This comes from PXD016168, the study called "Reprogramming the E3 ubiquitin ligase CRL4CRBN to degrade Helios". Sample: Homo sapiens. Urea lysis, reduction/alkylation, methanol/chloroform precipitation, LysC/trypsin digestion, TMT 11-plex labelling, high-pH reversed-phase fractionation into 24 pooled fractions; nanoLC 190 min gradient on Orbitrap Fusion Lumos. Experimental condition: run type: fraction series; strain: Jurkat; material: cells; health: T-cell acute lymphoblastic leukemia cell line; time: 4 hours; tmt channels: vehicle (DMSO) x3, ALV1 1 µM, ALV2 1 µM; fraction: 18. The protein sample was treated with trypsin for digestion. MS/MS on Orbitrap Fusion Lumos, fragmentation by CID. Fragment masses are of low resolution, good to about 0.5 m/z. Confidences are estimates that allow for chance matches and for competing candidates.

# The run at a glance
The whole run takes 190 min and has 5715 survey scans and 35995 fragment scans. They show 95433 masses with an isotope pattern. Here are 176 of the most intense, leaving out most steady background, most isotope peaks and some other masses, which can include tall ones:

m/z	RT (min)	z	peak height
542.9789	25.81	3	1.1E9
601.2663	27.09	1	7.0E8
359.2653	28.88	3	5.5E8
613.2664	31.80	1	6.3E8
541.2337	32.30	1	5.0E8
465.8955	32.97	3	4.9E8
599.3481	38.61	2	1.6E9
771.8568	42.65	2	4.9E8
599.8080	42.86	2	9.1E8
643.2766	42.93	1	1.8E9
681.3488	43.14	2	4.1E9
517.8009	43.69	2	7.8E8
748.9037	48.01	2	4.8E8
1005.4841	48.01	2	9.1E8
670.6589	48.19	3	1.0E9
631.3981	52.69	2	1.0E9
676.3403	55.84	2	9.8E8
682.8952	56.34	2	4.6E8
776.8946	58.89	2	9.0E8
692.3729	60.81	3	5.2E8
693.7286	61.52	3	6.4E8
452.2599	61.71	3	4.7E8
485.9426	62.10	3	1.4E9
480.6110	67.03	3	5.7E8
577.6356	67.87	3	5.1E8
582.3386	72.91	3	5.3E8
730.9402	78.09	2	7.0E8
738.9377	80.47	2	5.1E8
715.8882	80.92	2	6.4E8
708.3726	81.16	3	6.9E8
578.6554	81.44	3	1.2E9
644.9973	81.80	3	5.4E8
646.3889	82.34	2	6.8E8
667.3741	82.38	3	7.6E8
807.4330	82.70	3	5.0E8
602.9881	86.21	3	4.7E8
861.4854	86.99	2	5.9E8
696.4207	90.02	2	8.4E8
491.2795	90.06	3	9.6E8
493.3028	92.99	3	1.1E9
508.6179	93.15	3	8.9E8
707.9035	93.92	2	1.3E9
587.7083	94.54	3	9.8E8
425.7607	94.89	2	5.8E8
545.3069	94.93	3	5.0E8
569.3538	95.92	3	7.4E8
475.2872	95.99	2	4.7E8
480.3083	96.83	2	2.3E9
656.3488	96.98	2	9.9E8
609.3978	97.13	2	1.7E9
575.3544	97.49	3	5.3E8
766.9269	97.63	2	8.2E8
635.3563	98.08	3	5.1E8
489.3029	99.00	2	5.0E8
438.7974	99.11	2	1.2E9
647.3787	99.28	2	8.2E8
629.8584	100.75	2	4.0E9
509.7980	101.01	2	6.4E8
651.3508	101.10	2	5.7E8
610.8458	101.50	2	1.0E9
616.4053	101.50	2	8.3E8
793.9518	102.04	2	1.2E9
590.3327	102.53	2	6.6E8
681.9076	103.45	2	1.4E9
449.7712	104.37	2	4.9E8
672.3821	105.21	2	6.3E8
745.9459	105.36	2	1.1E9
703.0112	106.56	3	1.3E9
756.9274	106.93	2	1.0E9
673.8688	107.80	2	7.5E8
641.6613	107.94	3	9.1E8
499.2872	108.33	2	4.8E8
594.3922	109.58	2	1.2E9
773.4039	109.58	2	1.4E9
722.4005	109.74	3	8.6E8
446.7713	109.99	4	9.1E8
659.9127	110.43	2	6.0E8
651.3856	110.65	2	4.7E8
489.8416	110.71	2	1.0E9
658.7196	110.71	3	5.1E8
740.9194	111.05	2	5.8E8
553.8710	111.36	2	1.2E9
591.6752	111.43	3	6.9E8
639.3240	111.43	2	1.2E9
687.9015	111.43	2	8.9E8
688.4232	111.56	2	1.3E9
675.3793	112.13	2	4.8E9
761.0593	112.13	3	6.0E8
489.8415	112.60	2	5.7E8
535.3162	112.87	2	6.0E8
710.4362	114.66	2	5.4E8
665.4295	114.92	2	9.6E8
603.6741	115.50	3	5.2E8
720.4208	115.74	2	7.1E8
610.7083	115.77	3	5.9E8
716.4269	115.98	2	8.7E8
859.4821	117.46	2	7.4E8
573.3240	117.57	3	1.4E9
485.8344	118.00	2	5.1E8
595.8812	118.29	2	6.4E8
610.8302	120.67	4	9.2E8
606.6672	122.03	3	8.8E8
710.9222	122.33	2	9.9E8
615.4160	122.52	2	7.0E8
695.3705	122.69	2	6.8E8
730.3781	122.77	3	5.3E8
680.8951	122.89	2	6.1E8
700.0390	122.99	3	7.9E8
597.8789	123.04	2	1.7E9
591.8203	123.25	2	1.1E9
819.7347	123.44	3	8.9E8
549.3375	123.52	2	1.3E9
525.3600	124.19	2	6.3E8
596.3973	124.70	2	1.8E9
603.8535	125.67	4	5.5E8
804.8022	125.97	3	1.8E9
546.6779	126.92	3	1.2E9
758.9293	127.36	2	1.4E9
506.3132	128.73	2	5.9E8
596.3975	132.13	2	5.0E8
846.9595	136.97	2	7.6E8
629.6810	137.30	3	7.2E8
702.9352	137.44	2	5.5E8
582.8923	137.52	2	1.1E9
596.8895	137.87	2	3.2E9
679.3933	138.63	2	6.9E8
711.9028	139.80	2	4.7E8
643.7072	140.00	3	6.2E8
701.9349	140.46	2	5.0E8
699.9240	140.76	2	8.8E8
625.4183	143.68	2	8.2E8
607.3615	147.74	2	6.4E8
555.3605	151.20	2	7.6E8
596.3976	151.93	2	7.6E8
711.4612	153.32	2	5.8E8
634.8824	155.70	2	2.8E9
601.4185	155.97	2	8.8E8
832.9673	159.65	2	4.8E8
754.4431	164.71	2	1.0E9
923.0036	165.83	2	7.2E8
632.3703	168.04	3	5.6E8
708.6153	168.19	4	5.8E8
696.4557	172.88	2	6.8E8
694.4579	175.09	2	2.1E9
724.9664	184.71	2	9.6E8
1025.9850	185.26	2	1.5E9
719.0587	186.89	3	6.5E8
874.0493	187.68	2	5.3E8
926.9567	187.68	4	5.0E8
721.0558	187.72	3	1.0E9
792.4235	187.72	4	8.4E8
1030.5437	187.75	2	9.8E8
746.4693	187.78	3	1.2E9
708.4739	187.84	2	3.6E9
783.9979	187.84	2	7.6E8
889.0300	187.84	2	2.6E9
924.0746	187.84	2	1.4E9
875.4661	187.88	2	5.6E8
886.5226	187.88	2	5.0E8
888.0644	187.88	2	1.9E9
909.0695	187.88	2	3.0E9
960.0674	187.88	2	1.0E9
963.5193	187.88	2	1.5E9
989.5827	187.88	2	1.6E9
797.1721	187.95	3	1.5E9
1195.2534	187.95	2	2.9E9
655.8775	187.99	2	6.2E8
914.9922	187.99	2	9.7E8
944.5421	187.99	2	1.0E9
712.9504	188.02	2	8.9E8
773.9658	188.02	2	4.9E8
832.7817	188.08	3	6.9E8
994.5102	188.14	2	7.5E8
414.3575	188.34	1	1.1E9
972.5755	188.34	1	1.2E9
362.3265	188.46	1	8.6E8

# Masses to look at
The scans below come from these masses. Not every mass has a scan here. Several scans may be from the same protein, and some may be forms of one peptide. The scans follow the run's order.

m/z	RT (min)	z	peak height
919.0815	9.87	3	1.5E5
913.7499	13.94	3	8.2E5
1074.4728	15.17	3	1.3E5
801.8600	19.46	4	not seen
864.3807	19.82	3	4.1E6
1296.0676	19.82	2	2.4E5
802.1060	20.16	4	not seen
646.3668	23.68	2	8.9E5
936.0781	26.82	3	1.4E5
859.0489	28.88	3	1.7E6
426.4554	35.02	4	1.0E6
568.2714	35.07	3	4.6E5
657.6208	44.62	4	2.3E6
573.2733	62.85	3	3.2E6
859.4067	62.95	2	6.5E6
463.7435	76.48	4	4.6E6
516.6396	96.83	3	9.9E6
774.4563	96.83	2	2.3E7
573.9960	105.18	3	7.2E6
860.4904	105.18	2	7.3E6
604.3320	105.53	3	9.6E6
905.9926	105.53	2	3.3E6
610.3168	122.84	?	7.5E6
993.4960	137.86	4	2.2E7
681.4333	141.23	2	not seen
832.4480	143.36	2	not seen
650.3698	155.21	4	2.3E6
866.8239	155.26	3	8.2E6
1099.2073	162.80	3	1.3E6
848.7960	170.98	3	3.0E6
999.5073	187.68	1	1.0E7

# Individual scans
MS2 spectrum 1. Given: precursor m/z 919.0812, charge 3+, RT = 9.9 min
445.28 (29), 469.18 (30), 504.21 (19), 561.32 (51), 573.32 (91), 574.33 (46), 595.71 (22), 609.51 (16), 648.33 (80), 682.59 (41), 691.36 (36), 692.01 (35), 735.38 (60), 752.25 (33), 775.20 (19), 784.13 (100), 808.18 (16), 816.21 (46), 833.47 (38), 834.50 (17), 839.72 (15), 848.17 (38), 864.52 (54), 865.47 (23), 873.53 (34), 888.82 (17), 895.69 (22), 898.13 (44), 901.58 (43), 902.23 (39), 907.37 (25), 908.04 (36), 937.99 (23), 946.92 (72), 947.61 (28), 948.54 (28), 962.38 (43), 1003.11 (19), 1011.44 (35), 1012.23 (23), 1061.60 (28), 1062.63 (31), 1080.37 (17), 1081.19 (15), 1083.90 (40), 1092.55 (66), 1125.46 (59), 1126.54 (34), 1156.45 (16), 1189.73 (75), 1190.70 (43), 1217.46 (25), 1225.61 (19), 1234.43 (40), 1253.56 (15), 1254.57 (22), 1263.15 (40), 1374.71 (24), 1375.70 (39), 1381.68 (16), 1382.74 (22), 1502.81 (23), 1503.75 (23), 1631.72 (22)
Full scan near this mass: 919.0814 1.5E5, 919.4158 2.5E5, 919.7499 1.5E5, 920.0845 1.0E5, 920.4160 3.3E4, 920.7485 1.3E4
Top hit: [+229.1629]-SQQPYNNQGQQQNM[+15.9949]ESSGSQGGR - firm
Source protein: TATA-binding protein-associated factor 2N (TAF15, Q92804)
Peak assignments: {"445.28": "b2", "504.21": "y5", "561.32": "y6", "573.32": "b3", "574.33": "b3 isotope", "648.33": "y7", "691.36": "y13++", "735.38": "y8", "752.25": "b11++", "784.13": "y15++", "816.21": "b12++", "833.47": "b5", "834.50": "b5 isotope", "848.17": "y16++", "864.52": "y9", "865.47": "y9 isotope", "946.92": "b14++", "947.61": "b6", "962.38": "y18++", "1011.44": "y10", "1061.60": "b7", "1125.46": "y11", "1156.45": "y21++", "1189.73": "b8", "1190.70": "b8 isotope", "1234.43": "b20++", "1253.56": "y12", "1374.71": "b10", "1381.68": "y13", "1502.81": "b11", "1503.75": "b11 isotope"}

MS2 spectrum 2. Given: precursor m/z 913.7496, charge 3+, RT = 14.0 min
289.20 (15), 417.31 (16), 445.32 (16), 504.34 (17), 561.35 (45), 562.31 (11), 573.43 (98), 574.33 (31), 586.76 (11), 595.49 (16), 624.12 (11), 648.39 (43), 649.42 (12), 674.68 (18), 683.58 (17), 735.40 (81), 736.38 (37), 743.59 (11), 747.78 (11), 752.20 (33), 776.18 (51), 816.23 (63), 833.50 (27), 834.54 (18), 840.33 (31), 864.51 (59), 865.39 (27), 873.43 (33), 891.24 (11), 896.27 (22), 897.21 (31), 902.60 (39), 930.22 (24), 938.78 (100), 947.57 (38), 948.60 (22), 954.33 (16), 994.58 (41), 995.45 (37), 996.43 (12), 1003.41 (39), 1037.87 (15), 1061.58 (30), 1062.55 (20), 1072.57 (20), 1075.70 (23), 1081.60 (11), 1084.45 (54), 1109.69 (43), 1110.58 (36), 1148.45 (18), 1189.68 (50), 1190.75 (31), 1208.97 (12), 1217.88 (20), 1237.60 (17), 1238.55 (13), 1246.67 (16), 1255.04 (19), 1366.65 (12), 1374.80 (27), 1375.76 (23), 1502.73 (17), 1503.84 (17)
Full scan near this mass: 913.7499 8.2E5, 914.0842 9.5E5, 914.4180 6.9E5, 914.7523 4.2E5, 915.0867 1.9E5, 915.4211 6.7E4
Relative to scan 1, this peptide measures about 15.99 Da lighter. The peaks in common include that scan's b11, b11++, b12++, y5, y6, y7, y8 and y9. Moved by the same mass, divided by the ion's charge: scan 1's b14++ to 938.78, y12 to 1237.60, y13++ to 683.58, y15++ to 776.18, y16++ to 840.33.
Top hit: [+229.1629]-SQQPYNNQGQQQNMESSGSQGGR - firm
Source protein: TATA-binding protein-associated factor 2N (TAF15, Q92804)
Peak assignments: {"289.20": "y3", "417.31": "y4", "445.32": "b2", "504.34": "y5", "561.35": "y6", "562.31": "y6 isotope", "573.43": "b3", "574.33": "b3 isotope", "595.49": "b8++", "624.12": "b9++", "648.39": "y7", "649.42": "y7 isotope", "683.58": "y13++", "735.40": "y8", "736.38": "y8 isotope", "747.78": "y14++", "752.20": "b11++", "776.18": "y15++", "816.23": "b12++", "833.50": "b5", "834.54": "b5 isotope", "840.33": "y16++", "864.51": "y9", "865.39": "y9 isotope", "897.21": "y17++", "938.78": "b14++", "947.57": "b6", "948.60": "b6 isotope", "954.33": "y18++", "1003.41": "b15++", "1061.58": "b7", "1062.55": "b7 isotope", "1084.45": "y20++", "1109.69": "y11 or b18-H2O++", "1148.45": "y21++", "1189.68": "b8", "1190.75": "b8 isotope", "1237.60": "y12", "1238.55": "y12 isotope", "1246.67": "b9", "1255.04": "b21++", "1374.80": "b10", "1375.76": "b10 isotope", "1502.73": "b11", "1503.84": "b11 isotope"}

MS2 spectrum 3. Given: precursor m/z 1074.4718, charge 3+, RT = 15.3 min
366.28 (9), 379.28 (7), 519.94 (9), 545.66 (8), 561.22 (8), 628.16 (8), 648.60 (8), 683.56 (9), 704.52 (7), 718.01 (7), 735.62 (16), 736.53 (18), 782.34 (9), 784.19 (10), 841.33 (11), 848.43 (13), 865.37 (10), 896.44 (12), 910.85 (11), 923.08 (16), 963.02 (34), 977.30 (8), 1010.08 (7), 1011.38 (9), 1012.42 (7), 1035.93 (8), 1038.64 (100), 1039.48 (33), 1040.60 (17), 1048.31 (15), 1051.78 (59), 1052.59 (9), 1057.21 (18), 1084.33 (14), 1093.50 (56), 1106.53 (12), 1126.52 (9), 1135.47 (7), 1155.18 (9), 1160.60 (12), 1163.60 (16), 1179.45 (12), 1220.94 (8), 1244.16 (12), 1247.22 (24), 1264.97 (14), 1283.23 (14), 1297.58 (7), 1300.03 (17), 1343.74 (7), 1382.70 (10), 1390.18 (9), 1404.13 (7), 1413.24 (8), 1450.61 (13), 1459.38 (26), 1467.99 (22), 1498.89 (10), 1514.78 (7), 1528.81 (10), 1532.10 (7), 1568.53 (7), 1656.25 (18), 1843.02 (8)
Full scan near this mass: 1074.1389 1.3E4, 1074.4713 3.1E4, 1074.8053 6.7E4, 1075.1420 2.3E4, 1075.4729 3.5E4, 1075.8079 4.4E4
Against scan 1, the neutral mass is about 466.17 Da heavier. The peaks in common include scan 1's y6, y10, y15++ and y16++.
Top hit: [+229.1629]-QSSYSQQPYNNQGQQQN[+0.9840]M[+15.9949]ESSGSQGGR - fair; or [+229.1629]-QSSYSQQPYNNQGQQQNM[+15.9949]ESSGSQ[+0.9840]GGR - speculative
Localization is not certain.
Source protein: TATA-binding protein-associated factor 2N (TAF15, Q92804)
Peak assignments, taking the likeliest candidate: {"519.94": "b7++", "561.22": "y6", "782.34": "b5", "784.19": "y15++", "848.43": "y16++", "896.44": "y17-H2O++", "1011.38": "y10", "1038.64": "b7", "1039.48": "b7 isotope", "1048.31": "b16++", "1126.52": "y11", "1135.47": "b8", "1179.45": "b18++", "1220.94": "y22++", "1244.16": "b19++", "1382.70": "y13"}

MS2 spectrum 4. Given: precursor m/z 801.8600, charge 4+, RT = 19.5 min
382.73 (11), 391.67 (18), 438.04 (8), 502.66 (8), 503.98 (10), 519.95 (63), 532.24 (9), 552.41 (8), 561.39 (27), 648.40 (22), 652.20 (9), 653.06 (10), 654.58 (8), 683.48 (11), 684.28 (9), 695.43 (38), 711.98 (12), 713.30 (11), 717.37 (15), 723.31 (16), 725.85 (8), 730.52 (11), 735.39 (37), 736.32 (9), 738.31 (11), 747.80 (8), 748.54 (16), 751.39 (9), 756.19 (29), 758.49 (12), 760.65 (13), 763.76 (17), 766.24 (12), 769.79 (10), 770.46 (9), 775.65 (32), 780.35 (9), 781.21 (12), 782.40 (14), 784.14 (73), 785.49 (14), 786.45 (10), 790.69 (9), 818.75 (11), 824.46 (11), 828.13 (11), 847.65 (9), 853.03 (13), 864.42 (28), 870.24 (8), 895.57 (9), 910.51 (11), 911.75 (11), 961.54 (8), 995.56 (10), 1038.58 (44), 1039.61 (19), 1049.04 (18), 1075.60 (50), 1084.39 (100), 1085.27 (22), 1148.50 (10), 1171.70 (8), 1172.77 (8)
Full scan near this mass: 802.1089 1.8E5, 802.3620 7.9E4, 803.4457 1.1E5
Against scan 2, this peptide measures about 465.18 Da heavier. Shared peaks include scan 2's y6, y7, y8, y9, y13++ and y20++. Shifted by that mass: that scan's b2 to 910.51 (b6 here), b3 to 1038.58 (b7 here).
Top hit: [+229.1629]-QSSYSQQPYNNQGQQQNMESSGSQGGR - firm
Source protein: TATA-binding protein-associated factor 2N (TAF15, Q92804)
Peak assignments: {"519.95": "b7++", "561.39": "y6", "648.40": "y7", "683.48": "y13++", "695.43": "b4", "717.37": "y8-H2O", "735.39": "y8", "736.32": "y8 isotope", "775.65": "y15++", "782.40": "b5", "847.65": "b13-H2O++", "864.42": "y9", "910.51": "b6", "995.56": "y10", "1038.58": "b7", "1039.61": "b7 isotope", "1084.39": "y20++"}

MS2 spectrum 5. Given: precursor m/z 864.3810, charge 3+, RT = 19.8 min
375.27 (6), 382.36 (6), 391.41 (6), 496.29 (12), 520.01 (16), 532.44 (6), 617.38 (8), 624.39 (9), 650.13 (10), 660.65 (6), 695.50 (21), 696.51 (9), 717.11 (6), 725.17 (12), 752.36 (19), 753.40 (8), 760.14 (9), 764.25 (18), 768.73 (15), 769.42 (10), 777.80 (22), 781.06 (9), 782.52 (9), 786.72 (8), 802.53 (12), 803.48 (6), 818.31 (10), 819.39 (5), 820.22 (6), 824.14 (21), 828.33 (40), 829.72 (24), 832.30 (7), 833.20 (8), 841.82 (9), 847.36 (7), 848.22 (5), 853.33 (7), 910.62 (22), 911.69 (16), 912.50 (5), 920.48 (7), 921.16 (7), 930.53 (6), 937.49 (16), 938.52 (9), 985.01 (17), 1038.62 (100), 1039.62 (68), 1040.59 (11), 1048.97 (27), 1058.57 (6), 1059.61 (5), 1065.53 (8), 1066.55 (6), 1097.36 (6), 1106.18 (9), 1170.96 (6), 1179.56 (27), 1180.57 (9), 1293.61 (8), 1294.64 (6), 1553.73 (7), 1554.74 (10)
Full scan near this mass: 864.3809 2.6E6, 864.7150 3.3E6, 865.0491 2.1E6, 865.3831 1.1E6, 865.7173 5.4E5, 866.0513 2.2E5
Against scan 4, the neutral mass is about 613.29 Da lighter. Recurring here: scan 4's b4, b5, b6, b7 and b7++. Shifted by that mass: that scan's y10 to 382.36 (y3 here).
Top hit: [+229.1629]-QSSYSQQPYNNQGQQQNM[+15.9949]ES - firm
Source protein: TATA-binding protein-associated factor 2N (TAF15, Q92804)
Peak assignments: {"382.36": "y3", "496.29": "y4", "520.01": "b7++", "532.44": "b3", "624.39": "y5", "650.13": "b9++", "695.50": "b4", "696.51": "b4 isotope", "752.36": "y6", "753.40": "y6 isotope", "764.25": "b11++", "782.52": "b5", "828.33": "b12++", "910.62": "b6", "911.69": "b6 isotope", "937.49": "y8", "938.52": "y8 isotope", "1038.62": "b7", "1039.62": "b7 isotope", "1048.97": "b16++", "1065.53": "y9", "1066.55": "y9 isotope", "1179.56": "y10", "1180.57": "y10 isotope", "1293.61": "y11", "1294.64": "y11 isotope", "1553.73": "y13"}

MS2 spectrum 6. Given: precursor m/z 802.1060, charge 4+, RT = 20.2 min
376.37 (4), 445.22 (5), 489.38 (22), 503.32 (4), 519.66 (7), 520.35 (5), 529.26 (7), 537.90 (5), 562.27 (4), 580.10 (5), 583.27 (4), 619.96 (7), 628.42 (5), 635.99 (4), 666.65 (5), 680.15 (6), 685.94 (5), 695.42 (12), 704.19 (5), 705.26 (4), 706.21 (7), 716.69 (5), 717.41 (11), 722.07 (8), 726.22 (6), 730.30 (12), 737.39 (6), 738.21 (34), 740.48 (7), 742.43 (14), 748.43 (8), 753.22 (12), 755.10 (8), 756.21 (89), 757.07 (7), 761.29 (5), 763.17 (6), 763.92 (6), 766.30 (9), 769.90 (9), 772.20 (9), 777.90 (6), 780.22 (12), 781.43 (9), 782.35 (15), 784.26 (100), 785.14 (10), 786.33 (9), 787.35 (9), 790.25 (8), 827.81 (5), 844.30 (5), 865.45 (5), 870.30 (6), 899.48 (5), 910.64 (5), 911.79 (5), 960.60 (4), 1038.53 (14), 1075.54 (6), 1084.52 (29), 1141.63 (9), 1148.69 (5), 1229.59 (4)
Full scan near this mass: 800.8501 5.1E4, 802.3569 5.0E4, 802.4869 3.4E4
Against scan 4, the neutral mass is about 0.98 Da heavier. Recurring here: that scan's b4, b5, b6, b7 and y20++.
Top hit: [+229.1629]-QSSYSQQPYNNQGQQQNMESSGSQ[+0.9840]GGR - tentative; or [+229.1629]-QSSYSQQPYNNQGQQQN[+0.9840]MESSGSQGGR - speculative
Localization is not certain.
Source protein: TATA-binding protein-associated factor 2N (TAF15, Q92804), if the peptide is right
Peak assignments, taking the likeliest candidate: {"445.22": "b2", "562.27": "y6", "695.42": "b4", "782.35": "b5", "865.45": "y9", "910.64": "b6", "1038.53": "b7", "1084.52": "y20++", "1148.69": "y21++"}

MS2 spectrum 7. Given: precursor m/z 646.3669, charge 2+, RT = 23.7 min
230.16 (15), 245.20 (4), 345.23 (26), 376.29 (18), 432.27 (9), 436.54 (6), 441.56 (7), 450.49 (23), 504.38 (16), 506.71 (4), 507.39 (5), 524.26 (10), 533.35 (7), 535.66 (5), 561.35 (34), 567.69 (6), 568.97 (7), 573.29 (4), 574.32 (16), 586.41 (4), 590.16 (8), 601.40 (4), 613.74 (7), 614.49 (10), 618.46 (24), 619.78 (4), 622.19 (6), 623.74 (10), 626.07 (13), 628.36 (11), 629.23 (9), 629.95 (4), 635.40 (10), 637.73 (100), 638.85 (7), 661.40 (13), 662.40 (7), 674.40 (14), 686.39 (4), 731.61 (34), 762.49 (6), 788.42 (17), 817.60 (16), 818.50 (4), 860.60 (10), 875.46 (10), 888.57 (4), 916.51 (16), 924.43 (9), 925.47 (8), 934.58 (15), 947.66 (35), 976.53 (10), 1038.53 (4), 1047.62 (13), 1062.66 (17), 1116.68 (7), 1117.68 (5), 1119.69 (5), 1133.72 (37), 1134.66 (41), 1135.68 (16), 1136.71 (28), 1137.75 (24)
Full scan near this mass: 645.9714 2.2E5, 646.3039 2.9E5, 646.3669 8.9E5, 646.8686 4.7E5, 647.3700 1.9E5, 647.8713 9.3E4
Top hit: [+229.1629]-DSELNQK[+229.1629] - firm
Source protein: Structural maintenance of chromosomes protein 1A (SMC1A, Q14683)
Peak assignments: {"345.23": "b1", "376.29": "y1", "432.27": "b2", "504.38": "y2", "533.35": "a3", "561.35": "b3", "601.40": "y3-NH3", "618.46": "y3", "637.73": "p-H2O++", "674.40": "b4", "731.61": "y4", "788.42": "b5", "860.60": "y5", "888.57": "a6", "916.51": "b6", "947.66": "y6"}

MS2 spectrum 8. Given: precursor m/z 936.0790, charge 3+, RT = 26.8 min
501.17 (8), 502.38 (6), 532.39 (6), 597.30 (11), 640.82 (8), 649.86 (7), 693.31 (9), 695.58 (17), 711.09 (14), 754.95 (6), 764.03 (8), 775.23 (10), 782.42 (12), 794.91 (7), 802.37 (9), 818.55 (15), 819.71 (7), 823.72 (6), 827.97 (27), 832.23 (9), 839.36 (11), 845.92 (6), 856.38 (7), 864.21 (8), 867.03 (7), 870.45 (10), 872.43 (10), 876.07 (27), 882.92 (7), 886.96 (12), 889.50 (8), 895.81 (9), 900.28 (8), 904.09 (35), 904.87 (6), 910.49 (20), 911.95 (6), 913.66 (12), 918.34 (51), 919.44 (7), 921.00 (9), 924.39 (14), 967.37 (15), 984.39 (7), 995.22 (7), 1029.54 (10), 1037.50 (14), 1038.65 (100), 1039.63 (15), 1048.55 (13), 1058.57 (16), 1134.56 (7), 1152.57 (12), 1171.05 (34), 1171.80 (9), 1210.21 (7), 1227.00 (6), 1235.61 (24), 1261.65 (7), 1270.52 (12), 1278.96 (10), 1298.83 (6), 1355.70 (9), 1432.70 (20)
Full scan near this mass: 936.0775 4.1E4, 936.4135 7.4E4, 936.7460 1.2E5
Against scan 4, this peptide measures about 398.20 Da lighter. The peaks in common include scan 4's b4, b5, b6 and b7. Moved by the same mass: that scan's y10 to 597.30 (y6 here).
Top hit: [+229.1629]-QSSYSQQPYNNQGQQQNMESSGS - firm
Source protein: TATA-binding protein-associated factor 2N (TAF15, Q92804)
Peak assignments: {"532.39": "b3", "597.30": "y6", "693.31": "y7-H2O", "695.58": "b4", "711.09": "y7", "764.03": "b11++", "782.42": "b5", "827.97": "b12++", "839.36": "y8", "856.38": "b13++", "910.49": "b6", "967.37": "y9", "1038.65": "b7", "1039.63": "b7 isotope", "1048.55": "b16++", "1134.56": "y11-H2O", "1152.57": "y11", "1171.05": "b18++", "1235.61": "b19++", "1278.96": "b20++", "1298.83": "b9"}

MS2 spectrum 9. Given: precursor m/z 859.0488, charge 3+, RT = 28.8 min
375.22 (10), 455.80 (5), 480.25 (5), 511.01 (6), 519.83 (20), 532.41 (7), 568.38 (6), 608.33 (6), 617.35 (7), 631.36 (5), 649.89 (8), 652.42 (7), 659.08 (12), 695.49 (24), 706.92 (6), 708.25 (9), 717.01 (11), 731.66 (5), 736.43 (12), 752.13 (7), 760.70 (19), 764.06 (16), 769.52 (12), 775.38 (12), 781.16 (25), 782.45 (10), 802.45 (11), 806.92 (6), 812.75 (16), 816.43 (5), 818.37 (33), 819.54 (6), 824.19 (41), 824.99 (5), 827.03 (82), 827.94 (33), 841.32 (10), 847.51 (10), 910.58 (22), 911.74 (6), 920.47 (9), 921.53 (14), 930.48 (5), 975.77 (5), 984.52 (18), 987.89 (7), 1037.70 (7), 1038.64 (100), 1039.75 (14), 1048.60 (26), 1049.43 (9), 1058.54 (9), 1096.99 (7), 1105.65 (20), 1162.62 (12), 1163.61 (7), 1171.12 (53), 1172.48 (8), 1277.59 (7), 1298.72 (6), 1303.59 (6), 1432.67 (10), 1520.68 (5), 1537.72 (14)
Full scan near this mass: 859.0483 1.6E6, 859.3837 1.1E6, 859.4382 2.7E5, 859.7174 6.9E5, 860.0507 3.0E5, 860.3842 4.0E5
Against scan 5, this peptide measures about 16.00 Da lighter. Recurring here: that scan's b4, b5, b6, b7, b7++, b9++, b11++ and b16++. Moved by the same mass: that scan's y4 to 480.25, y5 to 608.33, y6 to 736.43, y8 to 921.53, y11 to 1277.59.
Top hit: [+229.1629]-QSSYSQQPYNNQGQQQNMES - firm
Source protein: TATA-binding protein-associated factor 2N (TAF15, Q92804)
Peak assignments: {"455.80": "b6++", "480.25": "y4", "519.83": "b7++", "532.41": "b3", "568.38": "b8++", "608.33": "y5", "649.89": "b9++", "695.49": "b4", "706.92": "b10++", "736.43": "y6", "764.06": "b11++", "782.45": "b5", "847.51": "b13-H2O++ or y7-NH3", "910.58": "b6", "911.74": "b6 isotope", "920.47": "b14++", "921.53": "y8", "975.77": "b15-H2O++", "984.52": "b15++", "1038.64": "b7", "1039.75": "b7 isotope", "1048.60": "b16++", "1105.65": "b17++", "1171.12": "b18++", "1277.59": "y11", "1298.72": "b9", "1520.68": "y13-NH3", "1537.72": "y13"}

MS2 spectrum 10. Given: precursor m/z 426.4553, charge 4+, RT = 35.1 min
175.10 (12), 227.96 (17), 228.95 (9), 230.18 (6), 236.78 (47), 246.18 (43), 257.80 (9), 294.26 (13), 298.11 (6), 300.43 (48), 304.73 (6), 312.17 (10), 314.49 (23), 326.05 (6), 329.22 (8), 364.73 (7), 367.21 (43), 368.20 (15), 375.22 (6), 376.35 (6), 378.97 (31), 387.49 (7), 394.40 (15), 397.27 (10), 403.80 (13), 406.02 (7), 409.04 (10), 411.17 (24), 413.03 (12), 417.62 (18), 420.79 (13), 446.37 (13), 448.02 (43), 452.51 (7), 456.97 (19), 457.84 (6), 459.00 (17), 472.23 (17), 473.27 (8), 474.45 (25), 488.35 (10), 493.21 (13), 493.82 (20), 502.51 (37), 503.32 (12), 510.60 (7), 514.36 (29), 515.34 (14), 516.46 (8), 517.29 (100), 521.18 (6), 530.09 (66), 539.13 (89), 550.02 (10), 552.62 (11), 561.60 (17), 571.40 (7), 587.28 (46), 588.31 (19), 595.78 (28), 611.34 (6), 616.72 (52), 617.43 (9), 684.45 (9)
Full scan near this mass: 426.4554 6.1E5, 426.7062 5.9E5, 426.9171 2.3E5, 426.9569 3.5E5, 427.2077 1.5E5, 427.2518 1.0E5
Top hit: [+229.1629]-HFIEC[+57.0215]SLDC[+57.0215]HR - firm
Source protein: Transcription initiation factor TFIID subunit 5 (TAF5, Q15542)
Peak assignments: {"175.10": "y1", "236.78": "y3++", "294.26": "y4++ or y2-H2O", "312.17": "y2", "314.49": "b3++", "367.21": "b1", "368.20": "b1 isotope", "378.97": "b4++", "394.40": "y6++", "459.00": "b5++", "472.23": "y3", "474.45": "y7++", "502.51": "b6++", "514.36": "b2", "539.13": "y8++", "587.28": "y4", "588.31": "y4 isotope", "616.72": "b8++"}

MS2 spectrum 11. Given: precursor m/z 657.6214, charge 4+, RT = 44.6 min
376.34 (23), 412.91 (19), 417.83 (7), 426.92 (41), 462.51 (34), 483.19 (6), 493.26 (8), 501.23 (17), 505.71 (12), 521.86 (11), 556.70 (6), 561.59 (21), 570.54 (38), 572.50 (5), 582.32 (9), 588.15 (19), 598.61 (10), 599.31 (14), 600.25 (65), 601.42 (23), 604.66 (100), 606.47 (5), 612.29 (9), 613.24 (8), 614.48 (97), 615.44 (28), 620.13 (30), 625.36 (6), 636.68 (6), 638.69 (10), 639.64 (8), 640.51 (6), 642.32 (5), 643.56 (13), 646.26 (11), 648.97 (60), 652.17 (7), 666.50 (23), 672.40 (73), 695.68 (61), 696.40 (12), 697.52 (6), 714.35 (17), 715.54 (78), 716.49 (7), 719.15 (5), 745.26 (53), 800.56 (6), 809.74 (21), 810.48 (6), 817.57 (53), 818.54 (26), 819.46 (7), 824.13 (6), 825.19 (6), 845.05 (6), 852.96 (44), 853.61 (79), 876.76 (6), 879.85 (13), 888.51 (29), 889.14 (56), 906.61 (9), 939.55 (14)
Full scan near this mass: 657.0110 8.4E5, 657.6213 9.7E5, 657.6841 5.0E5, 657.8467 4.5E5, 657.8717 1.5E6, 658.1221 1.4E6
Top hit: [+229.1629]-VIGDTHASEVSQK[+229.1629]PNTEK[+229.1629] - firm
Source protein: Transport and Golgi organization protein 1 homolog (MIA3, Q5JRA6)
Peak assignments: {"376.34": "y1", "426.92": "b6++", "462.51": "b7++", "561.59": "b9-H2O++", "570.54": "b9++", "588.15": "y6++", "604.66": "b13+++", "606.47": "y3", "614.48": "b4", "615.44": "b4 isotope", "620.13": "b10++", "638.69": "y13+++", "652.17": "y7++", "672.40": "y14+++", "695.68": "y8++", "715.54": "b5", "716.49": "b5 isotope", "745.26": "y9++", "809.74": "y10++", "817.57": "y5", "818.54": "y5 isotope", "852.96": "y11++", "888.51": "y12++"}

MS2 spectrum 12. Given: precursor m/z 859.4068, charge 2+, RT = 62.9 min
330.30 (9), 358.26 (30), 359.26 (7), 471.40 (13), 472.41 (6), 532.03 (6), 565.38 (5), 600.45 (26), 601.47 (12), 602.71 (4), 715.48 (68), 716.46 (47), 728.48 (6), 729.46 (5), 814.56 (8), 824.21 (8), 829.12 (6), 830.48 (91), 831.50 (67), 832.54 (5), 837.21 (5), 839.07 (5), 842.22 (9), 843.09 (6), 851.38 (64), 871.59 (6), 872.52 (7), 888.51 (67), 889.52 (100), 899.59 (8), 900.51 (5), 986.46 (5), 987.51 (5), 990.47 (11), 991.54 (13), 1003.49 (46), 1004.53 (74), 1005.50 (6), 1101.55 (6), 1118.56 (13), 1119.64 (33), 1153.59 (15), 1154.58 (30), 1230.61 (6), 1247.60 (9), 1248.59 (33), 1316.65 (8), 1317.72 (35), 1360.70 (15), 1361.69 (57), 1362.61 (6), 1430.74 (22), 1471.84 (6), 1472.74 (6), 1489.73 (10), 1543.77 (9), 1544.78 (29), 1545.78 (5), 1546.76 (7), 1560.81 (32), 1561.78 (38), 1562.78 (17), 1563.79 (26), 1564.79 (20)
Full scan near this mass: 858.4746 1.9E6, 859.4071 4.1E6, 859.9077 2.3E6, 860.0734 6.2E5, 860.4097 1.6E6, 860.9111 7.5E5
Top hit: [+229.1629]-QLEDDC[+57.0215]YYINR - firm
Source protein: MSL complex subunit 3 (MSL3, Q8N5Y2) (or a close relative)
Peak assignments: {"330.30": "a1", "358.26": "b1", "359.26": "b1 isotope", "471.40": "b2", "472.41": "b2 isotope", "565.38": "y4", "600.45": "b3", "601.47": "b3 isotope", "715.48": "b4", "728.48": "y5", "830.48": "b5", "851.38": "p-NH3++", "871.59": "y6-NH3", "888.51": "y6", "986.46": "y7-NH3", "990.47": "b6", "1003.49": "y7", "1101.55": "y8-NH3", "1118.56": "y8", "1153.59": "b7", "1230.61": "y9-NH3", "1247.60": "y9", "1316.65": "b8", "1360.70": "y10", "1543.77": "b10"}

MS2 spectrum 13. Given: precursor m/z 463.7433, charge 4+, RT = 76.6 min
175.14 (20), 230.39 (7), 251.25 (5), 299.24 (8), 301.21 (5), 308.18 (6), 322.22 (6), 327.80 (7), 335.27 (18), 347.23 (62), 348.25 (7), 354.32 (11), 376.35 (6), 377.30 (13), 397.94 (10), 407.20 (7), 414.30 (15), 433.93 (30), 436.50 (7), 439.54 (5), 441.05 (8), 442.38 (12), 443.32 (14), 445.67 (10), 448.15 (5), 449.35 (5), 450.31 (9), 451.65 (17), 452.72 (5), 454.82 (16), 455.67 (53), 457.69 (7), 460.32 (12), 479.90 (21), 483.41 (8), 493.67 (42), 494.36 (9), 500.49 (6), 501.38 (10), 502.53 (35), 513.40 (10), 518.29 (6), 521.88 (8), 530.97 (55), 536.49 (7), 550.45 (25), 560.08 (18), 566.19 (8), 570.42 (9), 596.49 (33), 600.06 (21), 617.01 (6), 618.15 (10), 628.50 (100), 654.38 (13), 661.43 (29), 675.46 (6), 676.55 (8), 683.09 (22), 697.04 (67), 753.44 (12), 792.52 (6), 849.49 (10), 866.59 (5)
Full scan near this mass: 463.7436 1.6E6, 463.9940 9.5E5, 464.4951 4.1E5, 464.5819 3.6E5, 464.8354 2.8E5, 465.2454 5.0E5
Top hit: [+229.1629]-AISC[+57.0215]MGHLVGHLGDR - firm
Source protein: Cullin-associated NEDD8-dissociated protein 2 (CAND2, O75155)
Peak assignments: {"175.14": "y1", "299.24": "y5++", "301.21": "b1", "327.80": "y6++", "335.27": "y9+++", "347.23": "y3", "354.32": "y10+++", "377.30": "y7++", "397.94": "y11+++", "414.30": "b2", "433.93": "y8++", "460.32": "y4", "483.41": "b3-H2O", "493.67": "b7++", "501.38": "b3", "502.53": "y9++", "530.97": "y10++", "550.45": "b8++", "596.49": "y11++", "600.06": "b9++", "628.50": "b10++", "654.38": "y6", "661.43": "b4", "676.55": "y12++", "697.04": "b11++", "753.44": "y7 or b12++", "792.52": "b5", "849.49": "b6", "866.59": "y8"}

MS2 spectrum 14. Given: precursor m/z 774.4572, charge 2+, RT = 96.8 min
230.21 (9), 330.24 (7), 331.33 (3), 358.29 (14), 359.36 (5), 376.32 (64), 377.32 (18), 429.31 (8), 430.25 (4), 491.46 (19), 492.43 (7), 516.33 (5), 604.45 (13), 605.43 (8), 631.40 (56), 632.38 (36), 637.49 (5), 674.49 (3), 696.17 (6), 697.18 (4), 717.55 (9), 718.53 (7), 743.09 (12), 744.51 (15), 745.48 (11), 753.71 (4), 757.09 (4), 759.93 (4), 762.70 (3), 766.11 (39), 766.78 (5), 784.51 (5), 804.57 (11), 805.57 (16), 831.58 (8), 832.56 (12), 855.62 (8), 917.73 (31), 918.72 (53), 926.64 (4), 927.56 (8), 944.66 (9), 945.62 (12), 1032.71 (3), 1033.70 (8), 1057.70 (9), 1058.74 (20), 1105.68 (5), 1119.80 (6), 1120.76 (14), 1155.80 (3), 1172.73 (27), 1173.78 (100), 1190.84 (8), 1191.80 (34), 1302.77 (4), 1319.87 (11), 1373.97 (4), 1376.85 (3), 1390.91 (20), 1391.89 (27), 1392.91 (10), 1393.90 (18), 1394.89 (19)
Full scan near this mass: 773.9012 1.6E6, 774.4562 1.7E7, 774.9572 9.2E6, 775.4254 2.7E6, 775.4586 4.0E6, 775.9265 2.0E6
Top hit: [+229.1629]-QASDLSLIDK[+229.1629] - firm
Source protein: Transcription initiation factor TFIID subunit 5 (TAF5, Q15542)
Peak assignments: {"330.24": "a1", "358.29": "b1", "376.32": "y1", "377.32": "y1 isotope", "429.31": "b2", "491.46": "y2", "492.43": "y2 isotope", "516.33": "b3", "604.45": "y3", "631.40": "b4", "717.55": "y4", "744.51": "b5", "804.57": "y5", "831.58": "b6", "917.73": "y6", "926.64": "b7-H2O", "927.56": "b7-NH3", "944.66": "b7", "1032.71": "y7", "1057.70": "b8", "1119.80": "y8", "1155.80": "b9-NH3", "1172.73": "b9", "1190.84": "y9"}

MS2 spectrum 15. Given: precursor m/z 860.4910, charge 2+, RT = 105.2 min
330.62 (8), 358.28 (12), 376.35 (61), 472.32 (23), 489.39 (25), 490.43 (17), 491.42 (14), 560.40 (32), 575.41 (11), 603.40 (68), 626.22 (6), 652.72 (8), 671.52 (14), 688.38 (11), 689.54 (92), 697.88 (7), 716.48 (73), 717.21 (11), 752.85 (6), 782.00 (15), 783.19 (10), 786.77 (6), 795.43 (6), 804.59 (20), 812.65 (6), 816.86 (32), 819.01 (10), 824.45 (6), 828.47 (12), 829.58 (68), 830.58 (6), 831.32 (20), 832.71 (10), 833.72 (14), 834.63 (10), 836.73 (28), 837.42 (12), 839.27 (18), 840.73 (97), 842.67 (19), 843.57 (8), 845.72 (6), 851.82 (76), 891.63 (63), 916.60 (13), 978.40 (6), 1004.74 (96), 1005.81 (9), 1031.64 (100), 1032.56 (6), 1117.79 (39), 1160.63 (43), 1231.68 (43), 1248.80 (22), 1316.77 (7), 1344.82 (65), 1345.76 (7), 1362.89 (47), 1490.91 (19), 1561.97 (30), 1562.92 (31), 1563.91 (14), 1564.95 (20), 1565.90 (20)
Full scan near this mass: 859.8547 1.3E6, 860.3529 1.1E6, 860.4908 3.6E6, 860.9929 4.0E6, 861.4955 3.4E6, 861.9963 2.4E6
Top hit: [+229.1629]-QNMILSDEAIK[+229.1629] - firm
Source protein: Transport and Golgi organization protein 1 homolog (MIA3, Q5JRA6)
Peak assignments: {"358.28": "b1", "376.35": "y1", "472.32": "b2", "489.39": "y2", "560.40": "y3", "575.41": "a3", "603.40": "b3", "671.52": "y4-H2O", "689.54": "y4", "716.48": "b4", "804.59": "y5", "812.65": "b5-NH3", "829.58": "b5", "830.58": "b5 isotope", "851.82": "p-H2O++", "891.63": "y6", "916.60": "b6", "1004.74": "y7", "1005.81": "y7 isotope", "1031.64": "b7", "1032.56": "b7 isotope", "1117.79": "y8", "1160.63": "b8", "1231.68": "b9", "1248.80": "y9", "1316.77": "a10", "1344.82": "b10", "1362.89": "y10"}

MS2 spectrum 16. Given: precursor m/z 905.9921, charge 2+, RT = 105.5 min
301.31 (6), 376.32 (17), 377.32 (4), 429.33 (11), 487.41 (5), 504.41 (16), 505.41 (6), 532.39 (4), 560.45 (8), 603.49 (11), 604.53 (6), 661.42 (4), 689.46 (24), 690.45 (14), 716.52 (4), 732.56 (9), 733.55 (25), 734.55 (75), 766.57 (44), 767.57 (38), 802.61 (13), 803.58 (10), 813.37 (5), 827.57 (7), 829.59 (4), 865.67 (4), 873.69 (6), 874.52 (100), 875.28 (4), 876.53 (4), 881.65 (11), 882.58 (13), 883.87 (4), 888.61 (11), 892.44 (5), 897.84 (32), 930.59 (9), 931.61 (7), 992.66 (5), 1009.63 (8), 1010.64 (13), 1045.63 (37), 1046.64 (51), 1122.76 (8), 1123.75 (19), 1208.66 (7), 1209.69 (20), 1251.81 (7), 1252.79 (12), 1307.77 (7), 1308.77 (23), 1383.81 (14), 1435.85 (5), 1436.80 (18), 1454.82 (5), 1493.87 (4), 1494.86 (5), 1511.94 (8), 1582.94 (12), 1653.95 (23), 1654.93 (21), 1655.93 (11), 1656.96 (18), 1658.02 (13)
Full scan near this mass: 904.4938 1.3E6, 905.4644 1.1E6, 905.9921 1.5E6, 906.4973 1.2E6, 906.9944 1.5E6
Top hit: [+229.1629]-AQMELQDYVQK[+229.1629] - firm
Source protein: Nuclear receptor subfamily 2 group C member 2 (NR2C2, P49116)
Peak assignments: {"301.31": "b1", "376.32": "y1", "377.32": "y1 isotope", "429.33": "b2", "487.41": "y2-NH3", "504.41": "y2", "532.39": "a3", "560.45": "b3", "603.49": "y3", "661.42": "a4", "689.46": "b4", "766.57": "y4", "802.61": "b5", "881.65": "y5", "930.59": "b6", "992.66": "y6-NH3", "1009.63": "y6", "1045.63": "b7", "1122.76": "y7", "1208.66": "b8", "1251.81": "y8", "1307.77": "b9", "1435.85": "b10", "1493.87": "y10-NH3"}

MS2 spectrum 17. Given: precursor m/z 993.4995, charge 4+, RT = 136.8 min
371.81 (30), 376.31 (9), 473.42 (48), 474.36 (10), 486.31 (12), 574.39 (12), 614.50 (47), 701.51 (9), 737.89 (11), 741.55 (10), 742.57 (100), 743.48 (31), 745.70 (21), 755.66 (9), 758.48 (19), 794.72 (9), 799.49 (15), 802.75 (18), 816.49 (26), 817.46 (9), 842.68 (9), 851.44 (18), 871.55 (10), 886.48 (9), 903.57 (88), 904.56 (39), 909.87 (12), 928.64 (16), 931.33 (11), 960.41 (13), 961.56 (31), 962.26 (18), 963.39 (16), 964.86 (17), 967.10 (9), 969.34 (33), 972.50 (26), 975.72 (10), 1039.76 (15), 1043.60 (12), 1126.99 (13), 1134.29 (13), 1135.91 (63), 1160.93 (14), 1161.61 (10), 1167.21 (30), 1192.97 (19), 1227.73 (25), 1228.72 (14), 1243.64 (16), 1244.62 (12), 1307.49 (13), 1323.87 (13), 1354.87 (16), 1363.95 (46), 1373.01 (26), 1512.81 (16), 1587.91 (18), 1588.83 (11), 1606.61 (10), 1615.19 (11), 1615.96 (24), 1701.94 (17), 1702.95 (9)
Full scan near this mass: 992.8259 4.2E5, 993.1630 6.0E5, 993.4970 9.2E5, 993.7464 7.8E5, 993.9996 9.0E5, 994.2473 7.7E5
Top hit: [+229.1629]-SQEELSPS[+79.9663]PPLLNPSTPQSTESQPTTGEPATPK[+229.1629] - fair
Source protein: MSL complex subunit 3 (MSL3, Q8N5Y2), if the peptide is right
Peak assignments: {"371.81": "y5++", "376.31": "y1", "473.42": "y2", "474.36": "y2 isotope", "574.39": "b3 or y3", "614.50": "y10++", "742.57": "y5", "743.48": "y5 isotope", "799.49": "b5-NH3", "816.49": "b5", "817.46": "b5 isotope", "871.55": "y6", "886.48": "b6-NH3", "903.57": "b6", "904.56": "b6 isotope", "928.64": "y7", "969.34": "p-H3PO4++++", "1043.60": "y18++", "1135.91": "y20++", "1192.97": "y21++", "1227.73": "y10", "1228.72": "y10 isotope", "1323.87": "b23-H3PO4++", "1363.95": "b23-H2O++", "1373.01": "b23++", "1587.91": "b12", "1588.83": "b12 isotope", "1615.19": "b28++ or b29-H3PO4++", "1701.94": "b13", "1702.95": "b13 isotope"}

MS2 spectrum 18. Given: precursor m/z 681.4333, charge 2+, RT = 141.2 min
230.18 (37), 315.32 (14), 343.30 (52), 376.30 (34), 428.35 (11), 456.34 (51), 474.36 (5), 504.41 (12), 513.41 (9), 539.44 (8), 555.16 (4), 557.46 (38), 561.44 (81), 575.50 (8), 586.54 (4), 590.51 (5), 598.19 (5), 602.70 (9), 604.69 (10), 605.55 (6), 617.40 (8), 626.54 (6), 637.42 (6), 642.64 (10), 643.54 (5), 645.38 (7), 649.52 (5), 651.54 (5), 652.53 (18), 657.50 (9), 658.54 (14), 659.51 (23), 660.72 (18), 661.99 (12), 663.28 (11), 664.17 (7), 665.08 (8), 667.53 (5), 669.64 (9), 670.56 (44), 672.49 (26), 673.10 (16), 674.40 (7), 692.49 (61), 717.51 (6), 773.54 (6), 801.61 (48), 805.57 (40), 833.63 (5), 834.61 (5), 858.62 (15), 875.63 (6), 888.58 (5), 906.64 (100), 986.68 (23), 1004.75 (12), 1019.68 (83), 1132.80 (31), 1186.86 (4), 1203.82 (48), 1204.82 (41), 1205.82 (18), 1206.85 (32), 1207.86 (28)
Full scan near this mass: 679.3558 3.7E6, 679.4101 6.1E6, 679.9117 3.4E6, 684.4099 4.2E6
Top hit: [+229.1629]-LITLMGQK[+229.1629] - firm
Source protein: E3 ubiquitin-protein ligase TRIM37 (TRIM37, O94972)
Peak assignments: {"315.32": "a1", "343.30": "b1", "376.30": "y1", "428.35": "a2", "456.34": "b2", "504.41": "y2", "539.44": "b3-H2O", "557.46": "b3", "561.44": "y3", "652.53": "b4-H2O", "670.56": "b4", "672.49": "p-H2O++", "674.40": "y4-H2O", "692.49": "y4", "773.54": "a5", "801.61": "b5", "805.57": "y5", "858.62": "b6", "888.58": "y6-H2O", "906.64": "y6", "986.68": "b7", "1019.68": "y7"}

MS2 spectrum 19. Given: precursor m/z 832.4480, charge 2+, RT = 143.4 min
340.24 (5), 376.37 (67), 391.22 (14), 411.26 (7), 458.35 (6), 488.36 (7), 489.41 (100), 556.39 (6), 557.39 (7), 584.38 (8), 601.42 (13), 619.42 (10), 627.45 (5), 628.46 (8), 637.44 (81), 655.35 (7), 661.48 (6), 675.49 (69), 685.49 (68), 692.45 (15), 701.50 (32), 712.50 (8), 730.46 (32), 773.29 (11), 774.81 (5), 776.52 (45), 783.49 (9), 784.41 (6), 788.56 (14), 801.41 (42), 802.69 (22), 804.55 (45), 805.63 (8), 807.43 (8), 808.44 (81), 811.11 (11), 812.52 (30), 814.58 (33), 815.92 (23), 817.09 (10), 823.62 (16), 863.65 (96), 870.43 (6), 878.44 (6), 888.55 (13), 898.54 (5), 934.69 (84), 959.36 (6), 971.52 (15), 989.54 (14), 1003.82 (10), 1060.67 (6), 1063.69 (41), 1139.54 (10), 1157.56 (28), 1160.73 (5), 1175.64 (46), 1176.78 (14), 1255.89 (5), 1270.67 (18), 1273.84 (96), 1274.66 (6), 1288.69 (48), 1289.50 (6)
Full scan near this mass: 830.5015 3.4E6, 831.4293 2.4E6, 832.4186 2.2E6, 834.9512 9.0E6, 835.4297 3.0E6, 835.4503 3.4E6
Top hit: FDQPLEASTWLK[+229.1629] - firm
Source protein: Small ribosomal subunit protein mS29 (DAP3, P51398)
Peak assignments: {"376.37": "y1", "391.22": "b3", "488.36": "b4", "489.41": "y2", "584.38": "b5-NH3", "601.42": "b5", "628.46": "y9-H2O++", "637.44": "y9++", "675.49": "y3", "692.45": "y10-H2O++", "701.50": "y10++", "712.50": "b6-H2O", "730.46": "b6", "776.52": "y4", "783.49": "b7-H2O", "801.41": "b7", "823.62": "p-H2O++", "863.65": "y5", "870.43": "b8-H2O", "888.55": "b8", "934.69": "y6", "971.52": "b9-H2O", "989.54": "b9", "1063.69": "y7", "1157.56": "b10-H2O", "1175.64": "b10", "1176.78": "y8", "1255.89": "y9-H2O", "1270.67": "b11-H2O", "1273.84": "y9", "1274.66": "y9 isotope", "1288.69": "b11", "1289.50": "b11 isotope"}

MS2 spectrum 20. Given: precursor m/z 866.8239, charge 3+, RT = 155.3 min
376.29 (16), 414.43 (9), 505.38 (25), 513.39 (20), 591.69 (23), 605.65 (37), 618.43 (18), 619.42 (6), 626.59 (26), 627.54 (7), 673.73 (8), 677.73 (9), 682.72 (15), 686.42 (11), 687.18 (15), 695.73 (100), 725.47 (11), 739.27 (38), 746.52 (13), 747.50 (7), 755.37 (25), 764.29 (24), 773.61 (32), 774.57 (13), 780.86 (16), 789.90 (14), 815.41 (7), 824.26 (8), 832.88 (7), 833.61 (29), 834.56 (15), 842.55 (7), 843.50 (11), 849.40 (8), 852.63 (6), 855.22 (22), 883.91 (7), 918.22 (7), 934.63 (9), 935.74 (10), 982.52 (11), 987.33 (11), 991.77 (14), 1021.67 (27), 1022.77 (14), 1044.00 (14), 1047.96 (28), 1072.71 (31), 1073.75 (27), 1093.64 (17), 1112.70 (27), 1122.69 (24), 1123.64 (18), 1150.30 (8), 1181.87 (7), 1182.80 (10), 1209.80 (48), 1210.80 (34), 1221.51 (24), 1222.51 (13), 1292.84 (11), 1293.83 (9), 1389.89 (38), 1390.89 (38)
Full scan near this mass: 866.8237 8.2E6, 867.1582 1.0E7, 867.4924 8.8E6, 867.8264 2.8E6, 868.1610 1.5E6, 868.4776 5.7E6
Top hit: [+229.1629]-AIVLFSPDHPGLTSTSQIEK[+229.1629] - firm
Source protein: Nuclear receptor subfamily 2 group C member 2 (NR2C2, P49116)
Peak assignments: {"376.29": "y1", "414.43": "b2", "505.38": "y2", "513.39": "b3", "605.65": "b9++", "618.43": "y3 or y9++", "626.59": "b4", "627.54": "b4 isotope", "682.72": "b11++", "695.73": "y11++", "739.27": "b12++", "746.52": "y4", "747.50": "y4 isotope", "764.29": "y12++", "773.61": "b5", "774.57": "b5 isotope", "789.90": "b13++", "824.26": "b14-H2O++", "833.61": "y5", "834.56": "y5 isotope", "842.55": "b6-H2O", "883.91": "b15++", "918.22": "b16-H2O++", "934.63": "y6", "987.33": "y16++", "1021.67": "y7", "1022.77": "y7 isotope", "1044.00": "y17++", "1047.96": "b18++", "1072.71": "b8", "1073.75": "b8 isotope", "1122.69": "y8", "1123.64": "y8 isotope", "1181.87": "a9", "1209.80": "b9", "1210.80": "b9 isotope", "1292.84": "y10", "1293.83": "y10 isotope", "1389.89": "y11", "1390.89": "y11 isotope"}

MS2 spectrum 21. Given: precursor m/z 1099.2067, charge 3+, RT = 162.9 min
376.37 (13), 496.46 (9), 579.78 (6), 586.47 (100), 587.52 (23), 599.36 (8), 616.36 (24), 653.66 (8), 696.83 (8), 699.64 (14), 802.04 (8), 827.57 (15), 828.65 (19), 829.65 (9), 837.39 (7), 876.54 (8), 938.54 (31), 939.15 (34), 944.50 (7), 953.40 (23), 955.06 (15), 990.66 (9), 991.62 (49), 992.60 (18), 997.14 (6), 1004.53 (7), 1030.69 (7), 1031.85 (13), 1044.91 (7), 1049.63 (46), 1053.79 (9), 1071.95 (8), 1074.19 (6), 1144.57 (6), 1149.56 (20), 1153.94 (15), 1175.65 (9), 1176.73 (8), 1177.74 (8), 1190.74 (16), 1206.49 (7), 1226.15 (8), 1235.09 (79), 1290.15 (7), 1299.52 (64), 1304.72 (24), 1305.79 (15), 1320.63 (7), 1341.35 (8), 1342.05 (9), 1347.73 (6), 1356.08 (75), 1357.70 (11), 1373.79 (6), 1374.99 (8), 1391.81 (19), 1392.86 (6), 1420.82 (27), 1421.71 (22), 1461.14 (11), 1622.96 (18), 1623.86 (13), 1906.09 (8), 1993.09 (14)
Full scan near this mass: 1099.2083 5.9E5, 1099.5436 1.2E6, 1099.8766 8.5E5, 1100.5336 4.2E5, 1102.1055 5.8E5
Top hit: [+229.1629]-RDDFLDLAESPNASDTEC[+57.0215]SDEIPLK[+229.1629] - firm
Source protein: GRAM domain-containing protein 4 (GRAMD4, Q6IC98)
Peak assignments: {"376.37": "y1", "496.46": "b6++", "586.47": "y3", "587.52": "y3 isotope", "599.36": "b3-NH3", "616.36": "b3", "696.83": "b10++", "699.64": "y4", "802.04": "b12++", "828.65": "y5", "829.65": "y5 isotope", "837.39": "b13++", "876.54": "b5", "938.54": "b15++", "953.40": "y15++", "991.62": "b6", "992.60": "b6 isotope", "1030.69": "y7", "1053.79": "b17++", "1175.65": "b8", "1176.73": "b8 isotope", "1190.74": "y8", "1290.15": "b21-H2O++", "1299.52": "b21++", "1304.72": "b9", "1305.79": "b9 isotope", "1356.08": "b22++", "1373.79": "b10-H2O", "1391.81": "b10", "1392.86": "b10 isotope", "1420.82": "y10", "1421.71": "y10 isotope", "1461.14": "b24++", "1622.96": "y12", "1623.86": "y12 isotope"}

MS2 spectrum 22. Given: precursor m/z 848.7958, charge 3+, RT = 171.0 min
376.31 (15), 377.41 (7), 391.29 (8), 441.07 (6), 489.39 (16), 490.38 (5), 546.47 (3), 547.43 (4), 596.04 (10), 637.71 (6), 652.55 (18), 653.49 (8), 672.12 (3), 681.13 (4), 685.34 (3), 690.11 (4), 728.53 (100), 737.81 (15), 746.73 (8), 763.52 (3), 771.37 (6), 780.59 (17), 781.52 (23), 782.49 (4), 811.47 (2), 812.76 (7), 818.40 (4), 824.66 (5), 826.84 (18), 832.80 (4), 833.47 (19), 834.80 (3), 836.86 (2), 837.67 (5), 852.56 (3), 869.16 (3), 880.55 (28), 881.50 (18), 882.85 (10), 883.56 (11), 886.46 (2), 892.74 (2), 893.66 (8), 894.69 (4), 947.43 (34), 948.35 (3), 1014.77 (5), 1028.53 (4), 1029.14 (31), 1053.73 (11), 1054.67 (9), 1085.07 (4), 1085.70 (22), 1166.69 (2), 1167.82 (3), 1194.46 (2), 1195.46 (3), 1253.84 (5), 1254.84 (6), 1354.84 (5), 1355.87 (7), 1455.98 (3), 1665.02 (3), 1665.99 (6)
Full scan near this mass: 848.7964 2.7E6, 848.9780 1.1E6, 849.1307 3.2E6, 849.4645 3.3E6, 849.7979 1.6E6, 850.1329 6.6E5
Top hit: [+229.1629]-EMGPHVPNVTSLC[+57.0215]LQYIK[+229.1629] - firm
Source protein: Cullin-associated NEDD8-dissociated protein 2 (CAND2, O75155)
Peak assignments: {"376.31": "y1", "441.07": "b6++", "489.39": "y2 or b7++", "490.38": "b2", "546.47": "b8++", "547.43": "b3", "596.04": "b9++", "652.55": "y3", "653.49": "y3 isotope", "681.13": "b11-H2O++", "690.11": "b11++", "737.81": "b12-H2O++ or b12-NH3++", "746.73": "b12++", "780.59": "y4", "781.52": "b5", "782.49": "b5 isotope", "826.84": "b13++", "852.56": "a6", "880.55": "b6", "881.50": "b6 isotope", "882.85": "y13++ or b14++", "893.66": "y5", "894.69": "y5 isotope", "947.43": "b15++", "1053.73": "y6", "1166.69": "y7", "1253.84": "y8", "1354.84": "y9", "1665.02": "y12"}

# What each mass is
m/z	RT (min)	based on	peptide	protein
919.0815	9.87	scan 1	[+229.1629]-SQQPYNNQGQQQNM[+15.9949]ESSGSQGGR	TAF15
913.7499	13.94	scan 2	[+229.1629]-SQQPYNNQGQQQNMESSGSQGGR	TAF15
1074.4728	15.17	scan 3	[+229.1629]-QSSYSQQPYNNQGQQQN[+0.9840]M[+15.9949]ESSGSQGGR (site uncertain)	TAF15
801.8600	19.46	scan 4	[+229.1629]-QSSYSQQPYNNQGQQQNMESSGSQGGR	TAF15
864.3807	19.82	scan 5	[+229.1629]-QSSYSQQPYNNQGQQQNM[+15.9949]ES	TAF15
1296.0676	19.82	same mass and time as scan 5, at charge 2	[+229.1629]-QSSYSQQPYNNQGQQQNM[+15.9949]ES	TAF15
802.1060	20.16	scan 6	[+229.1629]-QSSYSQQPYNNQGQQQNMESSGSQ[+0.9840]GGR (uncertain)	TAF15, if the peptide is right
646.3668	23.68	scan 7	[+229.1629]-DSELNQK[+229.1629]	SMC1A
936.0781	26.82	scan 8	[+229.1629]-QSSYSQQPYNNQGQQQNMESSGS	TAF15
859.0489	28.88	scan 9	[+229.1629]-QSSYSQQPYNNQGQQQNMES	TAF15
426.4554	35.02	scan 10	[+229.1629]-HFIEC[+57.0215]SLDC[+57.0215]HR	TAF5
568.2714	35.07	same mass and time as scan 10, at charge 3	[+229.1629]-HFIEC[+57.0215]SLDC[+57.0215]HR	TAF5
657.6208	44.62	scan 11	[+229.1629]-VIGDTHASEVSQK[+229.1629]PNTEK[+229.1629]	MIA3
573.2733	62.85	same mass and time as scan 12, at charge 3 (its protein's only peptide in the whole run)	[+229.1629]-QLEDDC[+57.0215]YYINR	MSL3 (or a close relative) (rests on one peptide)
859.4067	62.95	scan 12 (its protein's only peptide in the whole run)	[+229.1629]-QLEDDC[+57.0215]YYINR	MSL3 (or a close relative) (rests on one peptide)
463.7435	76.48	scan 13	[+229.1629]-AISC[+57.0215]MGHLVGHLGDR	CAND2
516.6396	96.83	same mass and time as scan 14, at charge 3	[+229.1629]-QASDLSLIDK[+229.1629]	TAF5
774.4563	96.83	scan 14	[+229.1629]-QASDLSLIDK[+229.1629]	TAF5
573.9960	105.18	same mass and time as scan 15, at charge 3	[+229.1629]-QNMILSDEAIK[+229.1629]	MIA3
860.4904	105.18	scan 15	[+229.1629]-QNMILSDEAIK[+229.1629]	MIA3
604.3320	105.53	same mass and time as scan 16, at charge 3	[+229.1629]-AQMELQDYVQK[+229.1629]	NR2C2
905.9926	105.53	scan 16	[+229.1629]-AQMELQDYVQK[+229.1629]	NR2C2
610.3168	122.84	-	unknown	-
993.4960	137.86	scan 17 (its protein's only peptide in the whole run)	[+229.1629]-SQEELSPS[+79.9663]PPLLNPSTPQSTESQPTTGEPATPK[+229.1629] (uncertain)	MSL3, if the peptide is right (rests on one peptide)
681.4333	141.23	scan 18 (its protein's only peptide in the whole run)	[+229.1629]-LITLMGQK[+229.1629]	TRIM37 (rests on one peptide)
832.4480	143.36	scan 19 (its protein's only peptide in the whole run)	FDQPLEASTWLK[+229.1629]	DAP3 (rests on one peptide)
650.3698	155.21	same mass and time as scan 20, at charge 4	[+229.1629]-AIVLFSPDHPGLTSTSQIEK[+229.1629]	NR2C2
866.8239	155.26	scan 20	[+229.1629]-AIVLFSPDHPGLTSTSQIEK[+229.1629]	NR2C2
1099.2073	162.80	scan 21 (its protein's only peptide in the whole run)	[+229.1629]-RDDFLDLAESPNASDTEC[+57.0215]SDEIPLK[+229.1629]	GRAMD4 (rests on one peptide)
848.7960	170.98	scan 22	[+229.1629]-EMGPHVPNVTSLC[+57.0215]LQYIK[+229.1629]	CAND2
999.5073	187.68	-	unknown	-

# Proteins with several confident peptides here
- Scans 1, 2, 3, 4, 5, 8 and 9: 4 peptides of TATA-binding protein-associated factor 2N (TAF15, Q92804). These scans cover residues 75-101 of its 592 residues. Scan 6 may belong here too.
- Scans 10 and 14: 2 peptides of Transcription initiation factor TFIID subunit 5 (TAF5, Q15542). These scans cover residues 223-233 and 509-518 of its 800 residues.
- Scans 11 and 15: 2 peptides of Transport and Golgi organization protein 1 homolog (MIA3, Q5JRA6). These scans cover residues 1089-1106 and 1254-1264 of its 1907 residues.
- Scans 13 and 22: 2 peptides of Cullin-associated NEDD8-dissociated protein 2 (CAND2, O75155). These scans cover residues 292-309 and 591-605 of its 1236 residues.
- Scans 16 and 20: 2 peptides of Nuclear receptor subfamily 2 group C member 2 (NR2C2, P49116). These scans cover residues 497-516 and 521-531 of its 596 residues.